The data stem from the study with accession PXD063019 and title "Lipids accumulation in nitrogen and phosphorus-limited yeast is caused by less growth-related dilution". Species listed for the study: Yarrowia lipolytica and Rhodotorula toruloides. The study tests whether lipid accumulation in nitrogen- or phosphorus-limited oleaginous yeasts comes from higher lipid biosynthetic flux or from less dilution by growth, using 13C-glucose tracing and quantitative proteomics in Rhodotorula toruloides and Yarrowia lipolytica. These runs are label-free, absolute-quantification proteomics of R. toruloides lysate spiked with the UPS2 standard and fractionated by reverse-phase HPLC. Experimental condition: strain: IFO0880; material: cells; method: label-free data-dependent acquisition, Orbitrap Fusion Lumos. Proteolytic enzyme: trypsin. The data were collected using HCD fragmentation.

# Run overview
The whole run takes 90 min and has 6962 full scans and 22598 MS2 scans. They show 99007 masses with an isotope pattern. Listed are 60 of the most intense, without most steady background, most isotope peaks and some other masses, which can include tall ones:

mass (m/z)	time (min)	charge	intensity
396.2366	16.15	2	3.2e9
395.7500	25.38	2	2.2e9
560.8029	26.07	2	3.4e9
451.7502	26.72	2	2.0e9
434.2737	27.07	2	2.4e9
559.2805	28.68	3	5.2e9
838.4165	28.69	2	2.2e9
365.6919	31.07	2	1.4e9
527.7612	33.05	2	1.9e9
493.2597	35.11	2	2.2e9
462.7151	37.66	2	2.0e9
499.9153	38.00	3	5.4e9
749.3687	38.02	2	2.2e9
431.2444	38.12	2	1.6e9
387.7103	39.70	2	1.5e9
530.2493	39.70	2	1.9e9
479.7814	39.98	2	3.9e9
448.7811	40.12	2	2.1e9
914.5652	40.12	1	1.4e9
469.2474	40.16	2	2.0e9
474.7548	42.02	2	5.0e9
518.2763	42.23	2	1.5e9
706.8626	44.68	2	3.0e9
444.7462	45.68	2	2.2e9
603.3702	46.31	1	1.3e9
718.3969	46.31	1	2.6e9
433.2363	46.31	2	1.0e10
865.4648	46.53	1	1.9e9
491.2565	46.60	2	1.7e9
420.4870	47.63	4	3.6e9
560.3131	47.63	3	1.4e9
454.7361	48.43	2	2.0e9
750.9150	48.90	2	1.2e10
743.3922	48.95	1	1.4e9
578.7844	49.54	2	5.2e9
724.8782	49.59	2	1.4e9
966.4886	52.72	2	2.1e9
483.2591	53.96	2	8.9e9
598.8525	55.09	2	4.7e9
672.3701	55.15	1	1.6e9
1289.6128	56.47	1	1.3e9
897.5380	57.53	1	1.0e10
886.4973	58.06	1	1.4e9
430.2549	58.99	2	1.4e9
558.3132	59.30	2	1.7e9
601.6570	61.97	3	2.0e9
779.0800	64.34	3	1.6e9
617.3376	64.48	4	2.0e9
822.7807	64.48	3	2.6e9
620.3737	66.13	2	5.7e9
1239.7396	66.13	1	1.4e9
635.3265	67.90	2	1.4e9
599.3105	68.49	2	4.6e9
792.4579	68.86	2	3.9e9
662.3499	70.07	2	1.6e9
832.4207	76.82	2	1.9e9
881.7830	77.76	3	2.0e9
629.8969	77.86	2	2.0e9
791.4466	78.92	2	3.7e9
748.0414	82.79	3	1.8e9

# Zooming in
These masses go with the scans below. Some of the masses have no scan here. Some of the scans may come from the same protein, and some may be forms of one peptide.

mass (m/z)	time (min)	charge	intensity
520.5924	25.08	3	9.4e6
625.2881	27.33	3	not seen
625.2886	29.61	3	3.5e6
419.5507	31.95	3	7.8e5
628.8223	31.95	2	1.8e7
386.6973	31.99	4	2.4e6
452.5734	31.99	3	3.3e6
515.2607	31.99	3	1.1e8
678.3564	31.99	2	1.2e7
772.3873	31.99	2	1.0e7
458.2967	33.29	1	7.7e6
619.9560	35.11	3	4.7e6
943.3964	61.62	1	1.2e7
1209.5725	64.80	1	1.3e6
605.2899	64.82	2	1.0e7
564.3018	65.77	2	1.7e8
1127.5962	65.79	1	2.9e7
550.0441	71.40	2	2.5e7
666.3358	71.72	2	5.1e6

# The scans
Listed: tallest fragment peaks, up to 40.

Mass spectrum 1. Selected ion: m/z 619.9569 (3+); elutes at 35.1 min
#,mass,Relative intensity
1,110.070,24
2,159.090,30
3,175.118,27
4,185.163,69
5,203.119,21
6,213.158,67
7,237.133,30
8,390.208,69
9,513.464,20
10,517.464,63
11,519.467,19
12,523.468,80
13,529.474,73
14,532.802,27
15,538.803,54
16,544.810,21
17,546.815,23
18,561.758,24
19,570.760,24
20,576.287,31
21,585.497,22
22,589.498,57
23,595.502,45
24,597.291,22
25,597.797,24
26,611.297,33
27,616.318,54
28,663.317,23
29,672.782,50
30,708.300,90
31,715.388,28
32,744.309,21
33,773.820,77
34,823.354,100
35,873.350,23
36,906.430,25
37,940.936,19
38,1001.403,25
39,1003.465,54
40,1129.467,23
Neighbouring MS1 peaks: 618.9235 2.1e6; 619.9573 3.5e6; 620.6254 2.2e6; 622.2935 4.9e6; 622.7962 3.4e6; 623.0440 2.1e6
Ion assignments:
ion	m/z
y1	175.118
y6	744.309
y7	873.350
y8	1001.403
y9	1129.467
y11 2+	672.782
y12 2+	708.300
y13 2+	773.820
y14 2+	823.354
b2	213.158
a2	185.163
Imm-H	110.070
Possible identities:
1. VLVMASQQQEHEMGDR	99%
Likely interfering peptide: RQPYAVAENAGHQTSAESWGTGR (4+), giving y4 390.208, y5 576.287, b5 616.318, y6 663.317, b6 715.388

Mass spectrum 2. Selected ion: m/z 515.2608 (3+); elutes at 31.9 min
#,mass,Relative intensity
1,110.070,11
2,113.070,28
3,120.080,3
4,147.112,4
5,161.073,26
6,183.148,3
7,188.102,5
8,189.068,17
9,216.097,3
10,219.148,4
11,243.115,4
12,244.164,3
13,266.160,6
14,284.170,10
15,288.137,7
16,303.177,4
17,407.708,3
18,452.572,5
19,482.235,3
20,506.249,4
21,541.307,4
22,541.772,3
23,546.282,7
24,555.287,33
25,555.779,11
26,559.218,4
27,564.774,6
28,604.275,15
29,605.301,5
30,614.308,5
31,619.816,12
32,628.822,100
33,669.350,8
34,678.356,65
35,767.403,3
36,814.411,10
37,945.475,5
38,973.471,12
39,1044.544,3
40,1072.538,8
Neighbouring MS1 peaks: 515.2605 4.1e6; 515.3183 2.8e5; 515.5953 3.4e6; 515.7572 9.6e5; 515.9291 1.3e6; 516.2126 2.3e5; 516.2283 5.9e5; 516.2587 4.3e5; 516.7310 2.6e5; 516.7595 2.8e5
Ion assignments:
ion	m/z
y1	147.112
y2	284.170
y5	541.307
y7	767.403
y10 2+	555.287
y11 2+	628.822
y12 2+	678.356
y12 3+	452.572
b2	189.068
b3	288.137
y2-H2O	266.160
y10-H2O 2+	546.282
y11-H2O 2+	619.816
y12-H2O 2+	669.350
a2	161.073
Imm-H	110.070
Imm-F	120.080
Possible identities:
1. GMVFGREPEGTVHK	99%

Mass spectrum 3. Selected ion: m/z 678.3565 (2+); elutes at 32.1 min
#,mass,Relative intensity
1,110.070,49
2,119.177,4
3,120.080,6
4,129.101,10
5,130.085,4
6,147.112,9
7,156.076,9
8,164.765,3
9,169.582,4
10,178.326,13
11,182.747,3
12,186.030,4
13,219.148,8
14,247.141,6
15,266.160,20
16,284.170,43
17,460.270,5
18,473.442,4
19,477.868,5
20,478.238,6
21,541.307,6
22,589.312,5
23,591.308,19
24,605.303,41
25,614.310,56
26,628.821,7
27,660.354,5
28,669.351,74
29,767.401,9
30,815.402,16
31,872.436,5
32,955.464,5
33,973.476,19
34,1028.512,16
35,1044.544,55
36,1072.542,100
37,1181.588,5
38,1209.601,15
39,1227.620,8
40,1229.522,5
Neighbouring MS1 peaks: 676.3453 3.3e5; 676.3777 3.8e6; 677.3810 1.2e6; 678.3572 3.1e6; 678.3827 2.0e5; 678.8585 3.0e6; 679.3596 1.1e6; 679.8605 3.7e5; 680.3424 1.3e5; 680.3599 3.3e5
Against scan 2, this peptide measures about 188.06 Da lighter. The two peak together, so the shorter may have broken off the longer in the ion source. Shared peaks include scan 2's y1, y2, y5, y7 and y11 2+.
Ion assignments:
ion	m/z
y1	147.112
y2	284.170
y5	541.307
y7	767.401
y11 2+	628.821
b2	247.141
b4	460.270
b5	589.312
b7	815.402
b8	872.436
b9	973.476
b10	1072.542
b11	1209.601
b11 2+	605.303
y1-H2O	129.101
y1-NH3	130.085
y2-H2O	266.160
b9-H2O	955.464
b9-H2O 2+	478.238
a2	219.148
a10	1044.544
parent-H2O 2+	669.351
Imm-H	110.070
Imm-F	120.080
Possible identities:
1. VFGREPEGTVHK	99%

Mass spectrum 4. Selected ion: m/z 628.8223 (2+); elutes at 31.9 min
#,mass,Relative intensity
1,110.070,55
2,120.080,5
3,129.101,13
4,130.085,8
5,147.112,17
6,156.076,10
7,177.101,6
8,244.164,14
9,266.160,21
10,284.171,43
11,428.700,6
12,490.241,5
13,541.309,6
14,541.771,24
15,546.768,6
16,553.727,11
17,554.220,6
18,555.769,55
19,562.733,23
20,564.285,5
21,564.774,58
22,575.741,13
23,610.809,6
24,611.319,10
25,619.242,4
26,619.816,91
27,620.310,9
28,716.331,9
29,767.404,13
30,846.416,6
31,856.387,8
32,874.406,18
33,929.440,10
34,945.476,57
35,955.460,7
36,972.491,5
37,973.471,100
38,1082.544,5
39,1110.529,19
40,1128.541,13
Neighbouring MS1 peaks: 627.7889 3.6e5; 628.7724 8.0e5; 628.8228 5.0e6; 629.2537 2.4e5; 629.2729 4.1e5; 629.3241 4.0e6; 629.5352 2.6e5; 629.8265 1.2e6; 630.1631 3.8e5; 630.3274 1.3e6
Relative to scan 3, this peptide measures about 99.07 Da lighter. The two peak together, so the shorter may have broken off the longer in the ion source. Recurring here: that scan's y1, y2, y5 and y7. Moved by the same mass: scan 3's b5 to 490.241 (b4 here), b7 to 716.331 (b6 here), b9 to 874.406 (b8 here), b10 to 973.471 (b9 here), b11 to 1110.529 (b10 here).
Ion assignments:
ion	m/z
y1	147.112
y2	284.171
y5	541.309
y7	767.404
b4	490.241
b6	716.331
b8	874.406
b9	973.471
b10	1110.529
b10 2+	555.769
y1-H2O	129.101
y1-NH3	130.085
y2-H2O	266.160
b8-H2O	856.387
b8-H2O 2+	428.700
b9-H2O	955.460
b10-H2O 2+	546.768
a2	177.101
a9	945.476
parent-H2O 2+	619.816
parent-NH3 2+	620.310
Imm-H	110.070
Imm-F	120.080
Possible identities:
1. FGREPEGTVHK	99%

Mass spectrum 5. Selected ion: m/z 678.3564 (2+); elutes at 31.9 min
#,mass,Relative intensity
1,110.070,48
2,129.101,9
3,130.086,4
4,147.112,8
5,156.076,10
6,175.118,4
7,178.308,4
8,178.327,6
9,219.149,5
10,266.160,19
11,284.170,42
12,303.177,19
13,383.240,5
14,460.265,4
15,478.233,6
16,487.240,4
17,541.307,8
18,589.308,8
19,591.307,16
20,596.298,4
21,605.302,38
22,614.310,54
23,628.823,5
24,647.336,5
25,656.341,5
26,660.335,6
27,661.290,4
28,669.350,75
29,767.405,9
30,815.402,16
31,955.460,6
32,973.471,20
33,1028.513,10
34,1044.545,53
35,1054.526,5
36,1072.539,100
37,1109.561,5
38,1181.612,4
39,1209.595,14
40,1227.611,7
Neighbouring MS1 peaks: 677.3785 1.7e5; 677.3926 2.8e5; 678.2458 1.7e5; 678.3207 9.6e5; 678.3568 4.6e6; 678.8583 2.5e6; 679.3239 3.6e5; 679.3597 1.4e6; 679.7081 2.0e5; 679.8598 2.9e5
Same precursor as scan 3 and at about the same time. Recurring here: that scan's b10, b11, b11 2+, y1, y2, y5, y7 and y11 2+.
Ion assignments:
ion	m/z
y1	147.112
y2	284.170
y3	383.240
y5	541.307
y7	767.405
y10	1109.561
y11 2+	628.823
b4	460.265
b5	589.308
b7	815.402
b9	973.471
b9 2+	487.240
b10	1072.539
b11	1209.595
b11 2+	605.302
y1-H2O	129.101
y1-NH3	130.086
y2-H2O	266.160
b9-H2O	955.460
b9-H2O 2+	478.233
b10-H2O	1054.526
b11-H2O 2+	596.298
a2	219.149
a10	1044.545
parent-H2O 2+	669.350
Imm-H	110.070
Possible identities:
1. VFGREPEGTVHK	99%

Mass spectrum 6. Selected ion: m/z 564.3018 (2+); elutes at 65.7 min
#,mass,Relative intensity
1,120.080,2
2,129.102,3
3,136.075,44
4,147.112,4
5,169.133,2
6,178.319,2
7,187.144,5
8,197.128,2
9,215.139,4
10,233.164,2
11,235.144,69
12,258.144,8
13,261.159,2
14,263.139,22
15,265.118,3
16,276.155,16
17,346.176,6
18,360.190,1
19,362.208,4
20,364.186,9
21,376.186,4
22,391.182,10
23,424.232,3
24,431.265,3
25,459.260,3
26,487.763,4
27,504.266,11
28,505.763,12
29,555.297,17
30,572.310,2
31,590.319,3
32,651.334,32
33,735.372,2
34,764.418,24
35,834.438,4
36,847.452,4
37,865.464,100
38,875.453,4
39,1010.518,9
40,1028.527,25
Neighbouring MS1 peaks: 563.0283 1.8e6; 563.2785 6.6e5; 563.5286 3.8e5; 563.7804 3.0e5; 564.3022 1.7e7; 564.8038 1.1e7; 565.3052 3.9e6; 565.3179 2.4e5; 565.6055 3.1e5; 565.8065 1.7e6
Ion assignments:
ion	m/z
y1	147.112
y2	276.155
y3	391.182
y4	504.266
y5	651.334
y6	764.418
y7	865.464
y8	1028.527
b2	263.139
b3	364.186
y1-H2O	129.102
y2-H2O	258.144
y7-H2O	847.452
y7-H2O 2+	424.232
y8-H2O	1010.518
y8-H2O 2+	505.763
b3-H2O	346.176
b4-H2O	459.260
b7-H2O	834.438
a2	235.144
parent-H2O 2+	555.297
internal-TL-CO	187.144
internal-TL-H2O	197.128
internal-TL	215.139
internal-LF-CO	233.164
internal-LF	261.159
internal-YT	265.118
internal-TLF	362.208
internal-FLD	376.186
Imm-F	120.080
Imm-Y	136.075
Possible identities:
1. VYTLFLDEK	99%

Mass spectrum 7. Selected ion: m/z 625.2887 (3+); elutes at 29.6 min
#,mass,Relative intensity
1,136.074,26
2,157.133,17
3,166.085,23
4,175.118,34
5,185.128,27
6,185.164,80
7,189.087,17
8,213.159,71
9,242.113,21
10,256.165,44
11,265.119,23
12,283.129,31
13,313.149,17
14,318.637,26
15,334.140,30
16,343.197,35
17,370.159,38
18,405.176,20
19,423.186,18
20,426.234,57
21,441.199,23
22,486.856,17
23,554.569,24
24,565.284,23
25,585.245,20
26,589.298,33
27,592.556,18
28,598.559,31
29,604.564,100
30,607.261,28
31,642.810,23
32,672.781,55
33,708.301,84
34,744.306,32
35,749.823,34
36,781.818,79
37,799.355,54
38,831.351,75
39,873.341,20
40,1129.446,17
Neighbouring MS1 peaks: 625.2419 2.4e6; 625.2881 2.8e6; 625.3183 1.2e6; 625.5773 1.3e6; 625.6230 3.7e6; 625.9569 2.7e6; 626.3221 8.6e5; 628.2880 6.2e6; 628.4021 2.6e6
Against scan 1, the neutral mass is about 16.00 Da heavier. Shared peaks include scan 1's b2, y1, y6, y7, y11 2+ and y12 2+. Shifted by that mass, divided by the ion's charge: that scan's y13 2+ to 781.818, y14 2+ to 831.351.
Ion assignments:
ion	m/z
y1	175.118
y6	744.306
y7	873.341
y11 2+	672.781
y12 2+	708.301
y13 2+	781.818
y14 2+	831.351
y14 3+	554.569
b2	213.159
y13-CH4SO 2+	749.823
y14-CH4SO 2+	799.355
a2	185.164
internal-VM(ox)AS	405.176
Possible identities:
1. VLVM(ox)ASQQQEHEMGDR	99%

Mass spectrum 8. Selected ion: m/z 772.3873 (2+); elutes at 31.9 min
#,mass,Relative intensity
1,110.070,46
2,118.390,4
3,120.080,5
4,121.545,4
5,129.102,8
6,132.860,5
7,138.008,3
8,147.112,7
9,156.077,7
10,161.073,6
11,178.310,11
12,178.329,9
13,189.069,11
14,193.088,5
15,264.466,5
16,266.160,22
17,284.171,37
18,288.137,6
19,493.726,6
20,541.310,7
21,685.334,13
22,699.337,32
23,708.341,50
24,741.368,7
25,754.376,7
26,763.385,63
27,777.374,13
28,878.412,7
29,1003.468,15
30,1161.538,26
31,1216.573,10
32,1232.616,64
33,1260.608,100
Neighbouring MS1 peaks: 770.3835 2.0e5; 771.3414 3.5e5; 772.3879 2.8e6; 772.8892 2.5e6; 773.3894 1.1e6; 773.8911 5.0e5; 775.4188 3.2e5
Same neutral mass as scan 2, in a different charge state and at about the same time. Shared peaks include scan 2's b2, b3, y1, y2 and y5.
Ion assignments:
ion	m/z
y1	147.112
y2	284.171
y5	541.310
b2	189.069
b3	288.137
b7	777.374
b9	1003.468
b11	1161.538
b12	1260.608
b13 2+	699.337
y1-H2O	129.102
y2-H2O	266.160
b9-NH3 2+	493.726
a2	161.073
a12	1232.616
parent-H2O 2+	763.385
Imm-H	110.070
Imm-F	120.080
Possible identities:
1. GMVFGREPEGTVHK	99%

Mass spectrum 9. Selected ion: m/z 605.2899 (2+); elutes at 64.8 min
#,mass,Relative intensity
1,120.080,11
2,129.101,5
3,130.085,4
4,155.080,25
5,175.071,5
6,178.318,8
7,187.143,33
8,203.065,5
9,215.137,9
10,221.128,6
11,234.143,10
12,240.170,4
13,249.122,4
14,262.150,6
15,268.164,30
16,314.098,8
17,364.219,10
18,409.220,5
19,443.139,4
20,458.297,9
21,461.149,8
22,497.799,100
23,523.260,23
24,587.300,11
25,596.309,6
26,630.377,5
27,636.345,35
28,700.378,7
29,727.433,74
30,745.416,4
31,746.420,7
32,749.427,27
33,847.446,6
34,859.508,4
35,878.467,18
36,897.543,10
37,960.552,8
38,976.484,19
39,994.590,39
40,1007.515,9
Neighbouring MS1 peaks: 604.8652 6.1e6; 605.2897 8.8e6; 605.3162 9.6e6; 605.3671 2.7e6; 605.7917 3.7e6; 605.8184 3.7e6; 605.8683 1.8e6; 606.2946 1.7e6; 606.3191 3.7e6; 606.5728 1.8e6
Ion assignments:
ion	m/z
y2	262.150
y3	409.220
y4	523.260
y5	636.345
y6	749.427
y7	878.467
y8	1007.515
b2	203.065
b4	461.149
b3-H2O	314.098
b4-H2O	443.139
a2	175.071
Imm-F	120.080
Possible identities:
1. N(deam)SEELLNFSR	98%

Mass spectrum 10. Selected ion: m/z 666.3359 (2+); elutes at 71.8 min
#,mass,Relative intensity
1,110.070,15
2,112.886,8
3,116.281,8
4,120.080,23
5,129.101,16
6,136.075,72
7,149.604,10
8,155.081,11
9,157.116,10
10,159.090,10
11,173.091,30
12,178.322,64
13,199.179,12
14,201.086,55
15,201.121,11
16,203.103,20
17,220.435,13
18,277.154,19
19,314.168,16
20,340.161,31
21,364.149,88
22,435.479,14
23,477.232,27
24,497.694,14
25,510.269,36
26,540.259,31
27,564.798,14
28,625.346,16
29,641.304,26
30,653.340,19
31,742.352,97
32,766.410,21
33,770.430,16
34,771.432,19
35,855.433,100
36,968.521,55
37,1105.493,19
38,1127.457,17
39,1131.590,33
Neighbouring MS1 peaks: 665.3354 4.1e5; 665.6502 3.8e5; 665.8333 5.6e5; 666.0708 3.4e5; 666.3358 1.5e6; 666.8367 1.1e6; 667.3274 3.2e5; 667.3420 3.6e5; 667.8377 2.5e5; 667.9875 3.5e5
Ion assignments:
ion	m/z
y2	203.103
y3	340.161
y5	510.269
y6	641.304
y7	742.352
y8	855.433
y9	968.521
y10	1131.590
b2	201.086
b3	364.149
b4	477.232
a2	173.091
internal-YL	277.154
Imm-H	110.070
Imm-Y	136.075
Possible identities:
1. AEYLLTMGLHPS	99%

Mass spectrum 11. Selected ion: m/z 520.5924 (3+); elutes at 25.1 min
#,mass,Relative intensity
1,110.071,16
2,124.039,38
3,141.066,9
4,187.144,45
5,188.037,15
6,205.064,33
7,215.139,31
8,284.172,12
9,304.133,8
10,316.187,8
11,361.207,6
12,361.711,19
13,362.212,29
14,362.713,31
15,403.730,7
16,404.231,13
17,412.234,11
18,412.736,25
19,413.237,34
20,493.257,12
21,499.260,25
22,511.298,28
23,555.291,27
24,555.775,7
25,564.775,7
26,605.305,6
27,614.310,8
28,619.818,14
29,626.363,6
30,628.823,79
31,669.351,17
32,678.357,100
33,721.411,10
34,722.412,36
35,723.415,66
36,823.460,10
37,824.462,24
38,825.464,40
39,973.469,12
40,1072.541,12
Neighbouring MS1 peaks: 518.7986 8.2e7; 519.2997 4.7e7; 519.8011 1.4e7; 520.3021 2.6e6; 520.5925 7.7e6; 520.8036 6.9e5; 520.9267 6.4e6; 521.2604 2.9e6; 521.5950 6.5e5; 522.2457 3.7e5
Relative to scan 2, this peptide measures about 15.99 Da heavier. Recurring here: that scan's y2, y10 2+, y11 2+ and y12 2+. Moved by the same mass: scan 2's b2 to 205.064, b3 to 304.133.
Ion assignments:
ion	m/z
y2	284.172
y10 2+	555.291
y11 2+	628.823
y12 2+	678.357
b2	205.064
b3	304.133
y11-H2O 2+	619.818
y12-H2O 2+	669.351
b2-CH4SO	141.066
parent-CH4SO 3+	499.260
Imm-H	110.071
Possible identities:
1. GM(ox)VFGREPEGTVHK	90%

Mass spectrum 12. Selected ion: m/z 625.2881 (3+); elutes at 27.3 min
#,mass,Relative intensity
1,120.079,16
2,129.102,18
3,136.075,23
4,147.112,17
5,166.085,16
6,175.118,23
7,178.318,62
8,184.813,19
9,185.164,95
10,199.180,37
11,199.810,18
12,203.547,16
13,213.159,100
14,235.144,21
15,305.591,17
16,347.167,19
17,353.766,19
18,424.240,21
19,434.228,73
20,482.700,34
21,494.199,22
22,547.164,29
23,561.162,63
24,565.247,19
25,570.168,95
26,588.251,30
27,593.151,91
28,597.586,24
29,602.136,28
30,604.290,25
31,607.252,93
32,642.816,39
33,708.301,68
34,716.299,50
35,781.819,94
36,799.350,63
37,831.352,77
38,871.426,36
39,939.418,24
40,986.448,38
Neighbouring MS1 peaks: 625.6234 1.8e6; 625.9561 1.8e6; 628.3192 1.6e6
The same precursor as scan 7, but 2 min earlier. Shared peaks include that scan's b2, y1, y12 2+, y13 2+ and y14 2+.
Ion assignments:
ion	m/z
y1	175.118
y3	347.167
y5	607.252
y9 2+	565.247
y12 2+	708.301
y13 2+	781.819
y14 2+	831.352
b2	213.159
y14-CH4SO 2+	799.350
a2	185.164
Possible identities:
1. VLVM(ox)ASQQQEHEMGDR	70%
2. VLVMASQQQEHEM(ox)GDR	20%
The peaks do not settle the modification site.

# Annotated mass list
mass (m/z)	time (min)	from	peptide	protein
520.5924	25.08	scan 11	GM(ox)VFGREPEGTVHK	BY PROTMAP: gi|472587108|gb|EMS24607.1| T-complex protein 1 subunit theta [Rhodosporidium toruloides NP11] gi|647394706|emb|CDR35939.1| RHTO0S01e10594g1_1 [Rhodosporidium toruloides] (A0A0K3C6U1)
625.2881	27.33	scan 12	VLVM(ox)ASQQQEHEMGDR (site uncertain)	BY PROTMAP: gi|472587108|gb|EMS24607.1| T-complex protein 1 subunit theta [Rhodosporidium toruloides NP11] gi|647394706|emb|CDR35939.1| RHTO0S01e10594g1_1 [Rhodosporidium toruloides] (A0A0K3C6U1)
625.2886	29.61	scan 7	VLVM(ox)ASQQQEHEMGDR	BY PROTMAP: gi|472587108|gb|EMS24607.1| T-complex protein 1 subunit theta [Rhodosporidium toruloides NP11] gi|647394706|emb|CDR35939.1| RHTO0S01e10594g1_1 [Rhodosporidium toruloides] (A0A0K3C6U1)
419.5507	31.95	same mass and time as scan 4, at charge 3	FGREPEGTVHK	BY PROTMAP: gi|472587108|gb|EMS24607.1| T-complex protein 1 subunit theta [Rhodosporidium toruloides NP11] gi|647394706|emb|CDR35939.1| RHTO0S01e10594g1_1 [Rhodosporidium toruloides] (A0A0K3C6U1)
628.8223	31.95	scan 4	FGREPEGTVHK	BY PROTMAP: gi|472587108|gb|EMS24607.1| T-complex protein 1 subunit theta [Rhodosporidium toruloides NP11] gi|647394706|emb|CDR35939.1| RHTO0S01e10594g1_1 [Rhodosporidium toruloides] (A0A0K3C6U1)
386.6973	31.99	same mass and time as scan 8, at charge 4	GMVFGREPEGTVHK	BY PROTMAP: gi|472587108|gb|EMS24607.1| T-complex protein 1 subunit theta [Rhodosporidium toruloides NP11] gi|647394706|emb|CDR35939.1| RHTO0S01e10594g1_1 [Rhodosporidium toruloides] (A0A0K3C6U1)
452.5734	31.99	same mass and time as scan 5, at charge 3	VFGREPEGTVHK	BY PROTMAP: gi|472587108|gb|EMS24607.1| T-complex protein 1 subunit theta [Rhodosporidium toruloides NP11] gi|647394706|emb|CDR35939.1| RHTO0S01e10594g1_1 [Rhodosporidium toruloides] (A0A0K3C6U1)
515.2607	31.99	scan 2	GMVFGREPEGTVHK	BY PROTMAP: gi|472587108|gb|EMS24607.1| T-complex protein 1 subunit theta [Rhodosporidium toruloides NP11] gi|647394706|emb|CDR35939.1| RHTO0S01e10594g1_1 [Rhodosporidium toruloides] (A0A0K3C6U1)
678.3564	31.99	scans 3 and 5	VFGREPEGTVHK	BY PROTMAP: gi|472587108|gb|EMS24607.1| T-complex protein 1 subunit theta [Rhodosporidium toruloides NP11] gi|647394706|emb|CDR35939.1| RHTO0S01e10594g1_1 [Rhodosporidium toruloides] (A0A0K3C6U1)
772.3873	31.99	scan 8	GMVFGREPEGTVHK	BY PROTMAP: gi|472587108|gb|EMS24607.1| T-complex protein 1 subunit theta [Rhodosporidium toruloides NP11] gi|647394706|emb|CDR35939.1| RHTO0S01e10594g1_1 [Rhodosporidium toruloides] (A0A0K3C6U1)
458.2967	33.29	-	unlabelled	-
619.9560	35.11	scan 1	VLVMASQQQEHEMGDR	BY PROTMAP: gi|472587108|gb|EMS24607.1| T-complex protein 1 subunit theta [Rhodosporidium toruloides NP11] gi|647394706|emb|CDR35939.1| RHTO0S01e10594g1_1 [Rhodosporidium toruloides] (A0A0K3C6U1)
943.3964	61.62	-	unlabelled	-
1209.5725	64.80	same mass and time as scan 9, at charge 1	N(deam)SEELLNFSR	BY PROTMAP: gi|472587108|gb|EMS24607.1| T-complex protein 1 subunit theta [Rhodosporidium toruloides NP11] gi|647394706|emb|CDR35939.1| RHTO0S01e10594g1_1 [Rhodosporidium toruloides] (A0A0K3C6U1)
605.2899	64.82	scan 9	N(deam)SEELLNFSR	BY PROTMAP: gi|472587108|gb|EMS24607.1| T-complex protein 1 subunit theta [Rhodosporidium toruloides NP11] gi|647394706|emb|CDR35939.1| RHTO0S01e10594g1_1 [Rhodosporidium toruloides] (A0A0K3C6U1)
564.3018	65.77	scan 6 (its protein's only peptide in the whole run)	VYTLFLDEK	RuvB-like helicase 2 (A0A511K9I9) (rests on one peptide)
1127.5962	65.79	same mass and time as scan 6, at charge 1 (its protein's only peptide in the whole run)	VYTLFLDEK	RuvB-like helicase 2 (A0A511K9I9) (rests on one peptide)
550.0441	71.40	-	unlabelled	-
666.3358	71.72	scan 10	AEYLLTMGLHPS	BY PROTMAP: gi|472587108|gb|EMS24607.1| T-complex protein 1 subunit theta [Rhodosporidium toruloides NP11] gi|647394706|emb|CDR35939.1| RHTO0S01e10594g1_1 [Rhodosporidium toruloides] (A0A0K3C6U1)

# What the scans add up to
- Scans 1, 2, 3, 4, 5, 7, 8, 9, 10, 11 and 12: 6 peptides of BY PROTMAP: gi|472587108|gb|EMS24607.1| T-complex protein 1 subunit theta [Rhodosporidium toruloides NP11] gi|647394706|emb|CDR35939.1| RHTO0S01e10594g1_1 [Rhodosporidium toruloides] (FGENESH: predicted gene_2.419, A0A0K3C6U1). These scans cover residues 93-108, 123-134, 229-242 and 270-279 of its 555 residues.